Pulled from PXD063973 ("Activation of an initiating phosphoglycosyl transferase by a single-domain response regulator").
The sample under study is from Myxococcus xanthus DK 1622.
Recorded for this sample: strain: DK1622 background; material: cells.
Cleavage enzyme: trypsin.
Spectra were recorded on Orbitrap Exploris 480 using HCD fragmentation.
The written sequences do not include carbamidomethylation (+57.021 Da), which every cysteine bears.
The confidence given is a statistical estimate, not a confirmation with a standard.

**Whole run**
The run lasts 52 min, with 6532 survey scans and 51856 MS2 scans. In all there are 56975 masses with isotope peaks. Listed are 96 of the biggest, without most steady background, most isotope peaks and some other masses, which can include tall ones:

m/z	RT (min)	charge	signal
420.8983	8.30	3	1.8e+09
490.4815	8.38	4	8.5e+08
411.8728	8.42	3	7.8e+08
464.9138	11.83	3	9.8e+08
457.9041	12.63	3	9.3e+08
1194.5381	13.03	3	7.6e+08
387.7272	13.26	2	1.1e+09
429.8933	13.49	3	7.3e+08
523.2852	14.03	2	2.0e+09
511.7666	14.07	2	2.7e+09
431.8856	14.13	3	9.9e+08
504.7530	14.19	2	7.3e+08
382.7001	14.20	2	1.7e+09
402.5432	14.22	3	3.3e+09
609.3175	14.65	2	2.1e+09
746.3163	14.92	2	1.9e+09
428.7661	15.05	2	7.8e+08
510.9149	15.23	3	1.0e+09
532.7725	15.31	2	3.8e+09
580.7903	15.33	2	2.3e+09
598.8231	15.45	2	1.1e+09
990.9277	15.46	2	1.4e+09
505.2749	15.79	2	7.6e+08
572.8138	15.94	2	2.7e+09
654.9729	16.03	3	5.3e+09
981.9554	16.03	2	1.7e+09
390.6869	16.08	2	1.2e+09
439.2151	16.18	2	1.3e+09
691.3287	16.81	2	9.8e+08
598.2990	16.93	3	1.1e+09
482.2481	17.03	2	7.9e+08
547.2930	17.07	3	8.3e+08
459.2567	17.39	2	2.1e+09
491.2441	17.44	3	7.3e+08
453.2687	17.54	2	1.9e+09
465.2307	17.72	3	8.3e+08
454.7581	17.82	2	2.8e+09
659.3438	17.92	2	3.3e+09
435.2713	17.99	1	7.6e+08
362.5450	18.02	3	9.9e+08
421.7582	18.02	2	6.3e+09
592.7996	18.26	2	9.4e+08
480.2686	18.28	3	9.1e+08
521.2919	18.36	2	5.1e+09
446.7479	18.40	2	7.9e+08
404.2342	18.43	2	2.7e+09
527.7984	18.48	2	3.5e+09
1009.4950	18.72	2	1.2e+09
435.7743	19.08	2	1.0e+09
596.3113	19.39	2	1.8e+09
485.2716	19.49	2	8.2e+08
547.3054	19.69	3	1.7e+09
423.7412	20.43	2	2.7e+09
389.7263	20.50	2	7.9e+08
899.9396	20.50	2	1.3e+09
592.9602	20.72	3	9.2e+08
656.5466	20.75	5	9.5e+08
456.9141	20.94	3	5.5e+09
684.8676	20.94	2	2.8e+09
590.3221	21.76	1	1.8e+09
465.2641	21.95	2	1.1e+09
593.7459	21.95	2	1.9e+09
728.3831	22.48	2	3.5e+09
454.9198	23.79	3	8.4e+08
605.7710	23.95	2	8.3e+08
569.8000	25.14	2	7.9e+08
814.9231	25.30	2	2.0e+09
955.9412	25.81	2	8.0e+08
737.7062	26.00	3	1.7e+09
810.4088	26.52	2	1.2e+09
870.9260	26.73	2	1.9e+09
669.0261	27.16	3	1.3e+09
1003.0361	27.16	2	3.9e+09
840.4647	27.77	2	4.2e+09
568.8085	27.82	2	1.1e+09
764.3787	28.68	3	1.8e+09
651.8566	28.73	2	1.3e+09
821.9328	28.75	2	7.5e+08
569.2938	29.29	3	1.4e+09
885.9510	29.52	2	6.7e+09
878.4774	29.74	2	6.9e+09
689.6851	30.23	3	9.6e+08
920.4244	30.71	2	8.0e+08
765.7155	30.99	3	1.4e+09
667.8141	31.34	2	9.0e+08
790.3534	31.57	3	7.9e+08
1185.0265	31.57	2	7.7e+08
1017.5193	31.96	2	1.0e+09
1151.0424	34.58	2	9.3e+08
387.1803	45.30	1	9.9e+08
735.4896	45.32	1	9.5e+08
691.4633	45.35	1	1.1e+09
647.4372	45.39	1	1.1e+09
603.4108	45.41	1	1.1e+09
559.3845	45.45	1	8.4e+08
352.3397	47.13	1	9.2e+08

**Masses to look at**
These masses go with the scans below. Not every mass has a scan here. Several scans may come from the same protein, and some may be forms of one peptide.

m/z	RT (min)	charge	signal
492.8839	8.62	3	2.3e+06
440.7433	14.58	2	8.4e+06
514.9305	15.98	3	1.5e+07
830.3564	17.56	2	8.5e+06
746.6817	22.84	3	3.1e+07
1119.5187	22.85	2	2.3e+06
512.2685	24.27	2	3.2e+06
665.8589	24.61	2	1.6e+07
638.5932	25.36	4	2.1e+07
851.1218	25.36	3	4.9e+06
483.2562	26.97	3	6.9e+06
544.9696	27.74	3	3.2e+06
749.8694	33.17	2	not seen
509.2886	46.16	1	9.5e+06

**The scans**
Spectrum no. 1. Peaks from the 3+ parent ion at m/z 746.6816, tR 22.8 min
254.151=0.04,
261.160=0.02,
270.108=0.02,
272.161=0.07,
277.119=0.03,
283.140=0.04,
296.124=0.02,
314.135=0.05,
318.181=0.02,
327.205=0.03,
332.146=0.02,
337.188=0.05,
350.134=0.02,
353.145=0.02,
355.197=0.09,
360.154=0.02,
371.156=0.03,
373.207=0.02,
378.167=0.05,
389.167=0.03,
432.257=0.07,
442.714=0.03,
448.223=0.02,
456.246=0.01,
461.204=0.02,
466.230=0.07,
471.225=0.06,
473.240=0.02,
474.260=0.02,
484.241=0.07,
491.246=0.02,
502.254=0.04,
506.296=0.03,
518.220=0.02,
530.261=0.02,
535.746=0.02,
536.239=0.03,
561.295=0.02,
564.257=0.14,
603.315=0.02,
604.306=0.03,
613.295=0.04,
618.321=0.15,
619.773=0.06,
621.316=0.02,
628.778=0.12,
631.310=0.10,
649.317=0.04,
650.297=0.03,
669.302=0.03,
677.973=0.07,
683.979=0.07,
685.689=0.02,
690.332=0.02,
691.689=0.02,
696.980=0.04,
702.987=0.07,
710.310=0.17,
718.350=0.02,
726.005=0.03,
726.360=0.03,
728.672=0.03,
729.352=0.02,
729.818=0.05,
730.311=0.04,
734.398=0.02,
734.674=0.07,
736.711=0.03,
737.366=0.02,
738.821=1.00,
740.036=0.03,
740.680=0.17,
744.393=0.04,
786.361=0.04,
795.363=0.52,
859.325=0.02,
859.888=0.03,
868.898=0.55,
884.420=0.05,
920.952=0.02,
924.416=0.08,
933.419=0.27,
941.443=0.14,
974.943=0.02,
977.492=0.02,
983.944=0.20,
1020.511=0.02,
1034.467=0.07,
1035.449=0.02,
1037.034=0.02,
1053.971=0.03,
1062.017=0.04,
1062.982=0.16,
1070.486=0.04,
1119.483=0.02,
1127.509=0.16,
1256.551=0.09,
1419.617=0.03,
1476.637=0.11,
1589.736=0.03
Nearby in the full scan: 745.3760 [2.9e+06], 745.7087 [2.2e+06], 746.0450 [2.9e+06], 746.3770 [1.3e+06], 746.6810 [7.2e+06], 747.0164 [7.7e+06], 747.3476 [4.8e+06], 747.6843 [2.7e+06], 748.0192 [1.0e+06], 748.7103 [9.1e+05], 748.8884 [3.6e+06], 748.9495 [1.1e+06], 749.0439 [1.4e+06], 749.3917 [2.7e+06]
Marked peaks: y4 = 432.257; y5 = 561.295; y6 = 618.321; y8 = 884.420; y8 2+ = 442.714; y9 = 941.443; y9 2+ = 471.225; y10 = 1070.486; y10 2+ = 535.746; y11 = 1127.509; y11 2+ = 564.257; y12 = 1256.551; y12 2+ = 628.778; y13 = 1419.617; y13 2+ = 710.310; y14 = 1476.637; y14 2+ = 738.821; y15 2+ = 795.363; y16 2+ = 868.898; y17 2+ = 933.419; y18 2+ = 983.944; y19 2+ = 1034.467; y20 2+ = 1062.982; b3 = 272.161; b4 = 373.207; b5 = 502.254; b6 = 649.317; y7-H2O = 729.352; y9-NH3 = 924.416; y12-H2O 2+ = 619.773; y14-H2O 2+ = 729.818; y14-NH3 2+ = 730.311; y15-H2O 2+ = 786.361; y16-H2O 2+ = 859.888; y18-H2O 2+ = 974.943; y20-H2O 2+ = 1053.971; b3-H2O = 254.151; b4-H2O = 355.197; b5-H2O = 484.241; b6-H2O = 631.310; b7-H2O = 744.393; prec-H2O 3+ = 740.680; FL internal = 261.160; EF internal = 277.119; TTE-H2O internal = 314.135; FLG internal = 318.181; TTE internal = 332.146; GYE internal = 350.134; TEF-H2O internal = 360.154; TEF internal = 378.167; GTTE internal = 389.167
Candidate: LGTTEFLGYEGEGHEGEGSIR (99%)

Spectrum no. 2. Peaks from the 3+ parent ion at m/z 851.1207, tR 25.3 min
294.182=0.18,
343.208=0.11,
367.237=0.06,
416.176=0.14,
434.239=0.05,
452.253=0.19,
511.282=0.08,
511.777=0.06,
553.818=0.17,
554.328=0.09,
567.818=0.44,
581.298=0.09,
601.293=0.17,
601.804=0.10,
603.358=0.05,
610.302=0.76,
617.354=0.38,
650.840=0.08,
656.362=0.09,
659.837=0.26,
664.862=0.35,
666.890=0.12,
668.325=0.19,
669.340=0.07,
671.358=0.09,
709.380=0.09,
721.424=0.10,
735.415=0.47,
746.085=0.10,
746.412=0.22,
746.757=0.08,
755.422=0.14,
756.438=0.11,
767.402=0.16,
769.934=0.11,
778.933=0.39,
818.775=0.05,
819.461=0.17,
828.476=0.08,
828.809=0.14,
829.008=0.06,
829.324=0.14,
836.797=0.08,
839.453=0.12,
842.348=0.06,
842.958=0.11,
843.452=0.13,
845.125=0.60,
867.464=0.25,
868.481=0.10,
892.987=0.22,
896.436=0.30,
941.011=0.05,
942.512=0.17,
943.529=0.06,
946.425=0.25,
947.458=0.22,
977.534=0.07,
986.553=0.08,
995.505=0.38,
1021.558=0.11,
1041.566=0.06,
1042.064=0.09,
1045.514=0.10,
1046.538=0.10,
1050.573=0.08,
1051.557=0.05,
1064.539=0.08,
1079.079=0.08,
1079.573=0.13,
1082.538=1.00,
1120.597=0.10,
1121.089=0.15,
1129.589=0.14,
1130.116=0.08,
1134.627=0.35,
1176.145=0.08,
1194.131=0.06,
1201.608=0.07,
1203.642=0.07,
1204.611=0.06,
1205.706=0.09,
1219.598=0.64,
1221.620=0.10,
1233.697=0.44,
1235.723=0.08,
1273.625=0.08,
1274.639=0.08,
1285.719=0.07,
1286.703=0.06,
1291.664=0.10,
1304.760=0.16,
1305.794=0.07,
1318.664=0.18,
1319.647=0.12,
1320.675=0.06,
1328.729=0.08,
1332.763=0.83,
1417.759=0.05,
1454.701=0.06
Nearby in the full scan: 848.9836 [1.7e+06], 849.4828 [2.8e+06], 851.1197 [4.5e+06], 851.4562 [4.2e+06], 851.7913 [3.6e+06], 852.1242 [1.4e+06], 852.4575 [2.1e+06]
Marked peaks: y2 = 294.182; y4 = 452.253; y5 = 581.298; y6 = 668.325; y7 = 767.402; y8 = 896.436; y9 = 995.505; y10 = 1082.538; y11 = 1219.598; y11 2+ = 610.302; y12 = 1318.664; y12 2+ = 659.837; y13 2+ = 709.380; y16 2+ = 842.958; y18 2+ = 941.011; b6 = 671.358; b8 = 867.464; b8 2+ = 434.239; b10 = 1021.558; b10 2+ = 511.282; b11 = 1134.627; b11 2+ = 567.818; b12 = 1233.697; b12 2+ = 617.354; b13 = 1332.763; b13 2+ = 666.890; b14 2+ = 735.415; b15 2+ = 778.933; b16 2+ = 828.476; b17 2+ = 892.987; b18 2+ = 942.512; b20 2+ = 1050.573; b21 2+ = 1079.079; b22 2+ = 1129.589; y10-H2O = 1064.539; y11-H2O 2+ = 601.293; y12-H2O 2+ = 650.840; b15-H2O 2+ = 769.934; b16-H2O 2+ = 819.461; b19-NH3 2+ = 977.534; b20-H2O 2+ = 1041.566; b20-NH3 2+ = 1042.064; b22-H2O 2+ = 1120.597; b22-NH3 2+ = 1121.089; b23-H2O 2+ = 1194.131; a12 = 1205.706; prec-H2O 3+ = 845.125; VPGL internal = 367.237; TDAQ internal = 416.176; PGLVVH internal = 603.358; b21 2+ isotope = 1079.573
Candidate: VTDAQRPVPGLVVHSVEVSEGTFK (99%)

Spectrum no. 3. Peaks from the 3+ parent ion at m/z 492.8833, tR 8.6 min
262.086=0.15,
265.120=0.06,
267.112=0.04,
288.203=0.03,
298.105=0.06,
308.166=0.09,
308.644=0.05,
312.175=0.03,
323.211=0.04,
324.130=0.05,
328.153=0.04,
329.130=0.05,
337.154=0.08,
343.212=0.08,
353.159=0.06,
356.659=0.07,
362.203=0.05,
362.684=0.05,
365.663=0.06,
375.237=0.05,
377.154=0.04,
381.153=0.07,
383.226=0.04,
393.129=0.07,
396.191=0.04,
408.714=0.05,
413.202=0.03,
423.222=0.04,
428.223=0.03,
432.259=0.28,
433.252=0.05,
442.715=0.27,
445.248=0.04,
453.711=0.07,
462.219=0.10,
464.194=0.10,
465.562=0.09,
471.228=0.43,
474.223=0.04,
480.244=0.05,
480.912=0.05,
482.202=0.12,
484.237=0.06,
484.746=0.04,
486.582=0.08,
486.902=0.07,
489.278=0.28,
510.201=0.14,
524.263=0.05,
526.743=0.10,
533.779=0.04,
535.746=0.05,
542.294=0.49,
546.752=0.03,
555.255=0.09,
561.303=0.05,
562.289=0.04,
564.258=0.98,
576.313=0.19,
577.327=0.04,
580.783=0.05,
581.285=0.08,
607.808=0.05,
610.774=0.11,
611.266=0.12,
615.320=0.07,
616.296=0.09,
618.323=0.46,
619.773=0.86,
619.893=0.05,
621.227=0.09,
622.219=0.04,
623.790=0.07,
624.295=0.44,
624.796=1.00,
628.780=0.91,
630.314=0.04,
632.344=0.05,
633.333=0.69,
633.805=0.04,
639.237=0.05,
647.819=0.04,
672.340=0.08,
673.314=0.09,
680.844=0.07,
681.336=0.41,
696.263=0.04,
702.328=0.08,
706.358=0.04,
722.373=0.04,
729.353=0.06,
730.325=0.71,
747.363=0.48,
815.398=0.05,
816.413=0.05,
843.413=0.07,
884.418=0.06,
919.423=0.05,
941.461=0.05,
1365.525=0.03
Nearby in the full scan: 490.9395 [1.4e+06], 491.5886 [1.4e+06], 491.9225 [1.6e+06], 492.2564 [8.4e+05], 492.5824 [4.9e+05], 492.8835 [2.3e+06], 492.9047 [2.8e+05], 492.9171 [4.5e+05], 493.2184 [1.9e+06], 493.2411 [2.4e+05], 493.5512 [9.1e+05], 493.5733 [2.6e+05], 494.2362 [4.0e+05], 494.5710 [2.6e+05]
Compared with scan 1, the neutral mass is about 761.39 Da lighter. Shared peaks include scan 1's y5, y6, y8, y8 2+, y9 2+, y10 2+, y11 2+ and y12 2+.
Marked peaks: y2 = 288.203; y3 = 375.237; y4 = 432.259; y5 = 561.303; y6 = 618.323; y7 = 747.363; y8 = 884.418; y8 2+ = 442.715; y9 2+ = 471.228; y10 2+ = 535.746; y11 2+ = 564.258; y12 2+ = 628.780; y7-H2O = 729.353; y9-H2O 2+ = 462.219; y10-H2O 2+ = 526.743; y11-H2O 2+ = 555.255; y12-H2O 2+ = 619.773; EGH internal = 324.130; GEGH internal = 381.153
Candidate: GYEGEGHEGEGSIR (99%)

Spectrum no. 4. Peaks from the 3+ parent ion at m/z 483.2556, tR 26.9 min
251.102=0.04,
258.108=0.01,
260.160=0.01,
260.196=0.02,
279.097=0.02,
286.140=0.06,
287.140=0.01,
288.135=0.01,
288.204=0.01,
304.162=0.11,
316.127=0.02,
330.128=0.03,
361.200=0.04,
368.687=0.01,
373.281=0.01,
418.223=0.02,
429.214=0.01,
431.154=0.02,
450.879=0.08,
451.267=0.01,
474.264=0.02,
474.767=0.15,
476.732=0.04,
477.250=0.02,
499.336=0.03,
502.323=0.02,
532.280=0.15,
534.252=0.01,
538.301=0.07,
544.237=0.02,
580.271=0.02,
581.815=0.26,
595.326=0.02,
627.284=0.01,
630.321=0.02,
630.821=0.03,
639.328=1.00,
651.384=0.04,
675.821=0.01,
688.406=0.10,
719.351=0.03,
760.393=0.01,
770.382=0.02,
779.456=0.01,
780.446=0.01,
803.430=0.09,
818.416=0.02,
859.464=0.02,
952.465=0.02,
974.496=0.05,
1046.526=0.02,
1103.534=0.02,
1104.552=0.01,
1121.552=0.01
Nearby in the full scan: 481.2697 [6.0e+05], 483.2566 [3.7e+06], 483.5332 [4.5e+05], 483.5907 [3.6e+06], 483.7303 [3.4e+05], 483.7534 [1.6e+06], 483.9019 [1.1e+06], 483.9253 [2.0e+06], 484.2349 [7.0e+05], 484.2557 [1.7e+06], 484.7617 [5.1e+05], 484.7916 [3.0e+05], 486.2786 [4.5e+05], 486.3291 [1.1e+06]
Marked peaks: y2 = 304.162; y4 = 580.271; y5 2+ = 368.687; y6 2+ = 418.223; y7 2+ = 474.767; y8 2+ = 532.280; y9 2+ = 581.815; y10 2+ = 639.328; b3 = 286.140; y5-NH3 = 719.351; y6-NH3 = 818.416; y8-NH3 = 1046.526; y10-H2O 2+ = 630.321; y10-NH3 2+ = 630.821; prec-H2O 3+ = 477.250; DVD internal = 330.128
Candidate: GLDVDLVRFEER (99%)

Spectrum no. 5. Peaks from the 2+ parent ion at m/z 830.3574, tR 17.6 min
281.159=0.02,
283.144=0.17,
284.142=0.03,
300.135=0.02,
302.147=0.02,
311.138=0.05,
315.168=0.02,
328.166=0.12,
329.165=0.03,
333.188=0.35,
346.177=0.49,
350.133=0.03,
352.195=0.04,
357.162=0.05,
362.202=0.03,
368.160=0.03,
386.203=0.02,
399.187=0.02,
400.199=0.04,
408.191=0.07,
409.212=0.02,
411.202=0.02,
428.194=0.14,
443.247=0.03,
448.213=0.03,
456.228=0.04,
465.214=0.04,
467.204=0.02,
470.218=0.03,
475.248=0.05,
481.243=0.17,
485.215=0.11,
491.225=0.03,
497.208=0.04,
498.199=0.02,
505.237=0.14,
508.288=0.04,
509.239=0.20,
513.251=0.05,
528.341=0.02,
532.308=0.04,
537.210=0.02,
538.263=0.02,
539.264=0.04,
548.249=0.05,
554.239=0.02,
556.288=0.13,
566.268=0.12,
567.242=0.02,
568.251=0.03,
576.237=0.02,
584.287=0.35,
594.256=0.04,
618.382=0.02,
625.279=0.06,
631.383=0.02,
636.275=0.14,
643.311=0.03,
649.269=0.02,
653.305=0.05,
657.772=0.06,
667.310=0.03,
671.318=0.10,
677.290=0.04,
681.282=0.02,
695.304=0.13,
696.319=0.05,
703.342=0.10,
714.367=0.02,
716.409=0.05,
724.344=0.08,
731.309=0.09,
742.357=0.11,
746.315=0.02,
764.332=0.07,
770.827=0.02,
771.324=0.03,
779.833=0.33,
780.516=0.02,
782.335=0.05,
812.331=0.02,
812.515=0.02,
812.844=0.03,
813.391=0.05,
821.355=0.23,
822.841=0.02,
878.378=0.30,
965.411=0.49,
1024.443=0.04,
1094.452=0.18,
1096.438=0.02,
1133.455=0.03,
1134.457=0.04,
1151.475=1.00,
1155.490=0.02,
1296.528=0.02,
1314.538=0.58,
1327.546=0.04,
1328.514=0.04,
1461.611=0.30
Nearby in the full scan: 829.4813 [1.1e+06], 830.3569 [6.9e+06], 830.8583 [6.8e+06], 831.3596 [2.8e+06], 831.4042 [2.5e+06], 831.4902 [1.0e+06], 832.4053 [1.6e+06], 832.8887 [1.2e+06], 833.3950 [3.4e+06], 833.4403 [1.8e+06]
Marked peaks: y3 = 333.188; y4 = 448.213; y5 = 505.237; y6 = 636.275; y7 = 764.332; y8 = 821.355; y9 = 878.378; y10 = 965.411; y11 = 1094.452; y12 = 1151.475; y12 2+ = 576.237; y13 = 1314.538; y13 2+ = 657.772; y14 = 1461.611; y14 2+ = 731.309; y15 2+ = 779.833; b3 = 346.177; b4 = 509.239; b6 = 695.304; b7 = 782.335; b10 = 1024.443; y12-H2O = 1133.455; y12-NH3 = 1134.457; y13-H2O = 1296.528; y15-H2O 2+ = 770.827; y15-NH3 2+ = 771.324; b3-H2O = 328.166; b4-H2O = 491.225; b5-H2O = 548.249; b6-H2O = 677.290; a4 = 481.243; a6 = 667.310; FY-CO internal = 283.144; FY internal = 311.138; YGE internal = 350.133; FYG internal = 368.160; PFY internal = 408.191; PFYG internal = 465.214; PFYGE internal = 594.256
Candidate: TPFYGESGGQMGDTGR (99%)

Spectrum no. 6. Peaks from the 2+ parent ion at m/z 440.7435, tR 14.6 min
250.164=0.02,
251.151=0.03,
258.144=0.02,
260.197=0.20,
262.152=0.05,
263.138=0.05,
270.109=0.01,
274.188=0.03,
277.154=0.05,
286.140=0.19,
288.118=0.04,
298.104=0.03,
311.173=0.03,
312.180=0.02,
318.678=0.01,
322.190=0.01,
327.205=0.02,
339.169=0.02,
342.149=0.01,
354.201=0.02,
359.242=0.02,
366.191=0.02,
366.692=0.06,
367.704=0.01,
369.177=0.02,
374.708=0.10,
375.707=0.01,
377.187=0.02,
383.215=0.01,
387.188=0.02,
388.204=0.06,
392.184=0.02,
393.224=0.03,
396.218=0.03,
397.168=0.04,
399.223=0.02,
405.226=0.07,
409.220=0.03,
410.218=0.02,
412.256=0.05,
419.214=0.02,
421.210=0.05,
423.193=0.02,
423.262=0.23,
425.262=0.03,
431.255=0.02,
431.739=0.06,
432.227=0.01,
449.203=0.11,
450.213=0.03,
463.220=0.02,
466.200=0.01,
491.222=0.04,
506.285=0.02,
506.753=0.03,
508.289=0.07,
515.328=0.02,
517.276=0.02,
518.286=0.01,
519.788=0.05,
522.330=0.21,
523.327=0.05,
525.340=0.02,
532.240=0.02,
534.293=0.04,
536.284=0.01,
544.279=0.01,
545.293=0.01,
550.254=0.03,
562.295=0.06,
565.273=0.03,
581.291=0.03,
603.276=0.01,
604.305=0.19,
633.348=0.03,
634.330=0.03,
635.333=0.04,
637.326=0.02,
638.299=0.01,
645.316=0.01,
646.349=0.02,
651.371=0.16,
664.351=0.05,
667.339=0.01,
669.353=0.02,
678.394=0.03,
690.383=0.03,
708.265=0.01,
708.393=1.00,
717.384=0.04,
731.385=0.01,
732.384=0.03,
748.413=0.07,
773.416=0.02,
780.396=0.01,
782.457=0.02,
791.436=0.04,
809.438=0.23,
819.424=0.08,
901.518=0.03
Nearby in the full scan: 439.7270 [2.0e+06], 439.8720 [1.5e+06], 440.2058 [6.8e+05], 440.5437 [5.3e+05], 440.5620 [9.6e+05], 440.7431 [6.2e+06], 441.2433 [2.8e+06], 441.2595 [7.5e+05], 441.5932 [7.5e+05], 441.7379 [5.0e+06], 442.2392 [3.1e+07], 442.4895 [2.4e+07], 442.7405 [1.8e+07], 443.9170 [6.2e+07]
Marked peaks: y2 = 260.197; y3 = 423.262; y4 = 522.330; y5 = 651.371; y6 = 708.393; y7 = 809.438; y7 2+ = 405.226; y6-H2O = 690.383; y7-H2O = 791.436; y7-H2O 2+ = 396.218; b6-H2O = 603.276; prec-H2O 2+ = 431.739; prec-NH3 2+ = 432.227; VY internal = 263.138; TGE-H2O internal = 270.109; YL internal = 277.154; GEV internal = 286.140; TGE internal = 288.118; TGEV internal = 387.188; EVY internal = 392.184; GEVY internal = 449.203
Candidate: ATGEVYLK (99%)

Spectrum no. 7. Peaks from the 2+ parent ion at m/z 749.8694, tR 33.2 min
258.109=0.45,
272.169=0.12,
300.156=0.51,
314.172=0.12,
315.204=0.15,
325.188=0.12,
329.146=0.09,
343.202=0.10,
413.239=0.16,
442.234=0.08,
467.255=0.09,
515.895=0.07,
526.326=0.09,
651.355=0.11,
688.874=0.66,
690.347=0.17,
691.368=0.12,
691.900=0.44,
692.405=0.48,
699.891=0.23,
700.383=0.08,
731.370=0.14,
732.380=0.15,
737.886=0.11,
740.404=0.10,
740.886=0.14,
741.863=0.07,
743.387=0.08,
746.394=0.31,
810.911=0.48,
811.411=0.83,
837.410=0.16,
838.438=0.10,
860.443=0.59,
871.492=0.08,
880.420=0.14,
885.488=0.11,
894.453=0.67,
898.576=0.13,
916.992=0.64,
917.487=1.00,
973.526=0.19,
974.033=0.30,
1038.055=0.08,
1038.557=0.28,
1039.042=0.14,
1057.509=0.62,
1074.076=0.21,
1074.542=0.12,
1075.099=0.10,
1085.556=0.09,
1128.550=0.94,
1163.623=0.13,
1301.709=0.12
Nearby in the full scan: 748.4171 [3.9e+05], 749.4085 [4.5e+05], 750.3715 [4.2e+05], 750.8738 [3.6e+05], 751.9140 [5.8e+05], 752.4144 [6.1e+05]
Marked peaks: y5 = 651.355; y6 = 837.410; y7 = 894.453; y8 = 1057.509; y9 = 1128.550; b3 = 258.109; b5 = 442.234; DAI internal = 300.156
Candidate: ADAIAYGWEFVTR (99%)

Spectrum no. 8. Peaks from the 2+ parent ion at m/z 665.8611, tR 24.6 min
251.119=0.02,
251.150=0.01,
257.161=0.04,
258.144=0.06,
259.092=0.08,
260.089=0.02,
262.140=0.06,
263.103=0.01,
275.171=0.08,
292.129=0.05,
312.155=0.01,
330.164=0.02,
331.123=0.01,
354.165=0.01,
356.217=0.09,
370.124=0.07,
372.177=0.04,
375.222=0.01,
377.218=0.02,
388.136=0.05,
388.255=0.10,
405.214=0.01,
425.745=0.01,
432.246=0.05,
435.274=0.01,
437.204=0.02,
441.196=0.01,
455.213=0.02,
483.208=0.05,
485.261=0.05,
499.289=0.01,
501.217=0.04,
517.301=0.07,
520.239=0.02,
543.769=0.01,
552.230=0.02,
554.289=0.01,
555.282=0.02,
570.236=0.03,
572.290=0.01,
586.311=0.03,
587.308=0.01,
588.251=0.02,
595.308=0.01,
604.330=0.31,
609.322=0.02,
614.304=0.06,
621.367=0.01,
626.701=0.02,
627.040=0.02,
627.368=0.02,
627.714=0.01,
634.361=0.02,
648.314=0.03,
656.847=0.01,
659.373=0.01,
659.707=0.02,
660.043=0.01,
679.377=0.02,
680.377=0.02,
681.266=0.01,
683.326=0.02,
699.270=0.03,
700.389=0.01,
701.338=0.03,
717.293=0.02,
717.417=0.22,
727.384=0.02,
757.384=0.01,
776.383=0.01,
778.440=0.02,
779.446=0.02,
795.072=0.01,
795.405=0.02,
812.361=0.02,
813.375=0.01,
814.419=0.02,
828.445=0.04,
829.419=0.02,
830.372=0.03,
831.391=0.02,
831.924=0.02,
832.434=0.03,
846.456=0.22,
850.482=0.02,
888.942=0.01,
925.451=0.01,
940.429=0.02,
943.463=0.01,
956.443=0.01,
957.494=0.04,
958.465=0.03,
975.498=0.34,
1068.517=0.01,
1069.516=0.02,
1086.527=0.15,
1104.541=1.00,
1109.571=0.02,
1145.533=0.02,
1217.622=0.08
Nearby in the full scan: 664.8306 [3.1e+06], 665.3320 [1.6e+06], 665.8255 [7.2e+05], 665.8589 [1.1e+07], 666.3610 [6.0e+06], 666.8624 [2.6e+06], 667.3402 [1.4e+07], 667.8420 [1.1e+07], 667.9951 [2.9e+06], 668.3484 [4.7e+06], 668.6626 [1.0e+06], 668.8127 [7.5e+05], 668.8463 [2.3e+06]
Marked peaks: y2 = 275.171; y3 = 388.255; y4 = 517.301; y5 = 604.330; y6 = 717.417; y7 = 846.456; y8 = 975.498; y9 = 1104.541; y10 = 1217.622; y10 2+ = 609.322; b3 = 356.217; b4 = 485.261; b5 = 614.304; b6 = 727.384; b7 = 814.419; b8 = 943.463; y2-H2O = 257.161; y2-NH3 = 258.144; y4-H2O = 499.289; y5-NH3 = 587.308; y6-NH3 = 700.389; y7-H2O = 828.445; y8-H2O = 957.494; y8-NH3 = 958.465; y9-H2O = 1086.527; y9-H2O 2+ = 543.769; b8-H2O = 925.451; a5 = 586.311; prec-H2O 2+ = 656.847; EE internal = 259.092; ELS-H2O internal = 312.155; ELS internal = 330.164; IEE-H2O internal = 354.165; EEE-H2O internal = 370.124; IEE internal = 372.177; EEE internal = 388.136; IEEE internal = 501.217
Candidate: LIEEELSELQK (99%)

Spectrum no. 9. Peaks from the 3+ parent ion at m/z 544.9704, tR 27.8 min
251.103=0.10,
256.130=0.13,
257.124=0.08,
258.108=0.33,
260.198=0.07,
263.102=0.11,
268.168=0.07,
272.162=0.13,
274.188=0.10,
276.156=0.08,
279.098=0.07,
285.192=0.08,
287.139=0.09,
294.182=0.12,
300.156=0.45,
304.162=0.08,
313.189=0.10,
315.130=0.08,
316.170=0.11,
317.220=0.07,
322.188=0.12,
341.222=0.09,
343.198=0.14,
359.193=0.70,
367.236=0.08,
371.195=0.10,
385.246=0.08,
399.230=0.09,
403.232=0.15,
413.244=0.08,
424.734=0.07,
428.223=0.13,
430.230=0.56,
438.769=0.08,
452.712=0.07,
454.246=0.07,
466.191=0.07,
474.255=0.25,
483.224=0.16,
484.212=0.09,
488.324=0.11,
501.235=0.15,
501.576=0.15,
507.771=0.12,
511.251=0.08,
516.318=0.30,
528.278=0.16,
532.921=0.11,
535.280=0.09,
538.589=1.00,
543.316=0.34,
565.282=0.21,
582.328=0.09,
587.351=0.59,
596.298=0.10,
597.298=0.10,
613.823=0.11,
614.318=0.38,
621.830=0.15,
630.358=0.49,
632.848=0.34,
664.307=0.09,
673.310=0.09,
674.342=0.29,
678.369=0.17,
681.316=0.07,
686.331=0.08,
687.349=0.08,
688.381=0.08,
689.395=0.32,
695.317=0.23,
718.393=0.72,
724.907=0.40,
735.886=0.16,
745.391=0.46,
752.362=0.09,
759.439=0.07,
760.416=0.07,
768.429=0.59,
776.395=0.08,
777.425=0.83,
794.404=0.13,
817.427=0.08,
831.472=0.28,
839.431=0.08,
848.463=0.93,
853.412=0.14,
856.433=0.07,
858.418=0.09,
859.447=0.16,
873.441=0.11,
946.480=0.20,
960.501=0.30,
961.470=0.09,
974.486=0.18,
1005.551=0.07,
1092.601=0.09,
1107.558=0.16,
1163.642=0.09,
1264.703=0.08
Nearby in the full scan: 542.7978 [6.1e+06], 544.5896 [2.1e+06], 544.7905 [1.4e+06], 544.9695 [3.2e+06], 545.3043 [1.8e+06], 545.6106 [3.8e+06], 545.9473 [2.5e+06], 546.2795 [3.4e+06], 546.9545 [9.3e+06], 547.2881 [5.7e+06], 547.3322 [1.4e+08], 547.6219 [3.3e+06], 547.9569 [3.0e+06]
Marked peaks: y2 = 260.198; y7 2+ = 438.769; y9 = 1092.601; y10 = 1163.642; y10 2+ = 582.328; y11 = 1264.703; y11 2+ = 632.848; y12 2+ = 689.395; y13 2+ = 724.907; y14 2+ = 768.429; b3 = 256.130; b12 2+ = 613.823; b13 2+ = 687.349
Candidate: PSALTASEIREAFLK (90%)
Probably mixed in: GAELMALVER (2+), giving b3 = 258.108; y2 = 304.162; b4 = 371.195; y3 = 403.232; y4 = 516.318; y5 = 587.351; y6 = 718.393; y7 = 831.472

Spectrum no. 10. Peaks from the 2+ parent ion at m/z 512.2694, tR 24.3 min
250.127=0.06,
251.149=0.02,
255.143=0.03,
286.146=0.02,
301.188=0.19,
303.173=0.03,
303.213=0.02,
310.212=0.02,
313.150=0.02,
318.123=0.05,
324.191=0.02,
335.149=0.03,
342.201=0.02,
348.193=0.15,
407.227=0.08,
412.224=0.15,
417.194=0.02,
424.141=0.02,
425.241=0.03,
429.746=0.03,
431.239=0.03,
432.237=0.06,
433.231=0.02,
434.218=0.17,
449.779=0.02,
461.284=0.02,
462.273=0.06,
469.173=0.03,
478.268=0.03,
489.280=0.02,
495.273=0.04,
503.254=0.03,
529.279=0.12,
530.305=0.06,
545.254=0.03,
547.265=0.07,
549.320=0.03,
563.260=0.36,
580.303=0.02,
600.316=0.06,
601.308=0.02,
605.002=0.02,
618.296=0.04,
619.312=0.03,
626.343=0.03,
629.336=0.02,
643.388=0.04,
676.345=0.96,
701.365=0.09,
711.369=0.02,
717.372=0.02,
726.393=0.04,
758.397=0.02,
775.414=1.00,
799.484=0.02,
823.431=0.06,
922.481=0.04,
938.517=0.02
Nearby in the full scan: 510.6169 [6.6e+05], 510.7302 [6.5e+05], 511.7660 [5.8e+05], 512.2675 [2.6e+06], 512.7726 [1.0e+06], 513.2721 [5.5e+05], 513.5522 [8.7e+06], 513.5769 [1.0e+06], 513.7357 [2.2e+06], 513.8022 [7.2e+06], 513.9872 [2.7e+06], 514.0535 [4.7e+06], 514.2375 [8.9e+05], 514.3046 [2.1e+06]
Marked peaks: y2 = 335.149; y3 = 434.218; y4 = 563.260; y5 = 676.345; y6 = 775.414; y7 = 922.481; b3 = 348.193; y2-NH3 = 318.123; y3-NH3 = 417.194; y4-H2O = 545.254; VLE-H2O internal = 324.191; VLE internal = 342.201
Candidate: TFVLEVCR (99%)

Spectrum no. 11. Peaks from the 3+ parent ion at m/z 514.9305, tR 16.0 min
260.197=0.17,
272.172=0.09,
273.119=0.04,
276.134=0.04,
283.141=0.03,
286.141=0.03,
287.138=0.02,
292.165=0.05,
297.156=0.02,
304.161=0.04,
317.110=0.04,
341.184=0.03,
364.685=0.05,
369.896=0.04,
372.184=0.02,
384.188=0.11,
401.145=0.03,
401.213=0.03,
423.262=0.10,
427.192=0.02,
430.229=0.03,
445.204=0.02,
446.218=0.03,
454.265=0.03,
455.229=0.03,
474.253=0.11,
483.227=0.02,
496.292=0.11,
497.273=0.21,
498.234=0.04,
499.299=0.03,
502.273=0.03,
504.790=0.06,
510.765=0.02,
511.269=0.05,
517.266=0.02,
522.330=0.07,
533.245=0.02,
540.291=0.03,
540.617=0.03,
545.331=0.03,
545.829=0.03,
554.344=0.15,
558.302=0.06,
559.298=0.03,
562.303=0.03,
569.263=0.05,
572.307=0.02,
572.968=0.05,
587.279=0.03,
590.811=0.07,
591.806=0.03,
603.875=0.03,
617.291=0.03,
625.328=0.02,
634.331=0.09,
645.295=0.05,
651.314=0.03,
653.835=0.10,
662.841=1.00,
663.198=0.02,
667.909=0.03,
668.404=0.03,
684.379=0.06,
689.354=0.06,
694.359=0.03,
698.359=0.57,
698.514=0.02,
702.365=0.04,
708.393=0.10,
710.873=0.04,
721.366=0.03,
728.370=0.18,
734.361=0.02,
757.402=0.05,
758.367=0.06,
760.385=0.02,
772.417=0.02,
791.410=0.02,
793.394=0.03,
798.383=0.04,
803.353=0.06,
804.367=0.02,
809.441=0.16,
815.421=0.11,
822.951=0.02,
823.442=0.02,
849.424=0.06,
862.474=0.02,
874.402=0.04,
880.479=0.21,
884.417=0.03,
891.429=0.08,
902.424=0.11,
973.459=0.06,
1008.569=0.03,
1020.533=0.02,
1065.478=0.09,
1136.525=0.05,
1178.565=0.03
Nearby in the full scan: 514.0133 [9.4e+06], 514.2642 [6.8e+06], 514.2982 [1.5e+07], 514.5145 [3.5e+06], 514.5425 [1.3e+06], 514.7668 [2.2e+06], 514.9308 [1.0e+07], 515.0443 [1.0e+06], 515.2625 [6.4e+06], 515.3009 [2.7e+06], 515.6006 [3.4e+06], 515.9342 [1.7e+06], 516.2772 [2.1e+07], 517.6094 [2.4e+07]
Against scan 6, this peptide measures about 662.30 Da heavier. Recurring here: scan 6's y2, y3, y4, y6 and y7.
Marked peaks: y2 = 260.197; y3 = 423.262; y4 = 522.330; y6 = 708.393; y7 = 809.441; y8 = 880.479; y9 = 1008.569; y9 2+ = 504.790; y10 2+ = 562.303; y11 2+ = 590.811; y12 2+ = 634.331; y13 2+ = 662.841; y14 2+ = 698.359; b3 = 276.134; y8-H2O = 862.474; y12-H2O 2+ = 625.328; y13-H2O 2+ = 653.835; y14-H2O 2+ = 689.354; b7-H2O = 645.295; b10-H2O = 874.402; AGSG internal = 273.119; GEV internal = 286.141; GSGD internal = 317.110
Candidate: FAGSGDKATGEVYLK (99%)
Probably mixed in: ADSAKGDIIYKYPENNVR (4+), giving y4 = 502.273; y6 = 728.370; b8 = 758.367; y7 = 891.429

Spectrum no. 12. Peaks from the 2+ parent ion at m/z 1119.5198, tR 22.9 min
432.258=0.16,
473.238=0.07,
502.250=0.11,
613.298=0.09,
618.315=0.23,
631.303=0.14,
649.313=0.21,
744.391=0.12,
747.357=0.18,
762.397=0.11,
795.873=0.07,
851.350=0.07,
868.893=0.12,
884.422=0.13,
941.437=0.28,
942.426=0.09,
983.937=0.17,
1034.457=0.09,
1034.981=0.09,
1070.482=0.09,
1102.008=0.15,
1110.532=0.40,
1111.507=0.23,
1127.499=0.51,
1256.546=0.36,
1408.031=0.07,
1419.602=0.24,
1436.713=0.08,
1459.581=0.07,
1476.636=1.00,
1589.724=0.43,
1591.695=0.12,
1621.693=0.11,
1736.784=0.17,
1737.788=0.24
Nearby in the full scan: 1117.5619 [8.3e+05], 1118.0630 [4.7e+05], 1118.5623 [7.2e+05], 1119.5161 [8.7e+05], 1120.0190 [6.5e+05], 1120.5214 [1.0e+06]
The same neutral mass as scan 1, at another charge and at about the same time. The peaks in common include scan 1's y10, y11, y12, y13, y14, y16 2+, y18 2+ and y19 2+.
Marked peaks: y4 = 432.258; y6 = 618.315; y7 = 747.357; y8 = 884.422; y9 = 941.437; y10 = 1070.482; y11 = 1127.499; y12 = 1256.546; y13 = 1419.602; y14 = 1476.636; y15 = 1589.724; y16 = 1736.784; y16 2+ = 868.893; y18 2+ = 983.937; y19 2+ = 1034.457; b5 = 502.250; b6 = 649.313; b7 = 762.397; b10 = 1111.507; y14-NH3 = 1459.581; b6-H2O = 631.303; b7-H2O = 744.391; y16 isotope = 1737.788
Candidate: LGTTEFLGYEGEGHEGEGSIR (99%)

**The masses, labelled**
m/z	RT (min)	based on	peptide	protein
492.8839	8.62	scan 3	GYEGEGHEGEGSIR	alaS
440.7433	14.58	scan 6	ATGEVYLK	alaS
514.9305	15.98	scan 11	FAGSGDKATGEVYLK	alaS
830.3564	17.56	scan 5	TPFYGESGGQMGDTGR	alaS
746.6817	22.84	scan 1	LGTTEFLGYEGEGHEGEGSIR	alaS
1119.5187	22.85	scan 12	LGTTEFLGYEGEGHEGEGSIR	alaS
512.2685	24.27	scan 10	TFVLEVCR	alaS
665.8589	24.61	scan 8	LIEEELSELQK	alaS
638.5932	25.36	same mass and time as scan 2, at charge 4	VTDAQRPVPGLVVHSVEVSEGTFK	alaS
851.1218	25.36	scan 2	VTDAQRPVPGLVVHSVEVSEGTFK	alaS
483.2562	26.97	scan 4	GLDVDLVRFEER	alaS
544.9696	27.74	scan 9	PSALTASEIREAFLK	alaS
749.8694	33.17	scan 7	ADAIAYGWEFVTR	alaS
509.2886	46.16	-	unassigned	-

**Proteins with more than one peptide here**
- Scans 1, 2, 3, 4, 5, 6, 7, 8, 9, 10, 11 and 12: 11 peptides of Alanine--tRNA ligase (alaS, Q1D084). These scans cover residues 2-16, 107-119, 362-369, 385-395, 428-439, 449-463, 468-488, 513-528 and 540-563 of its 898 residues.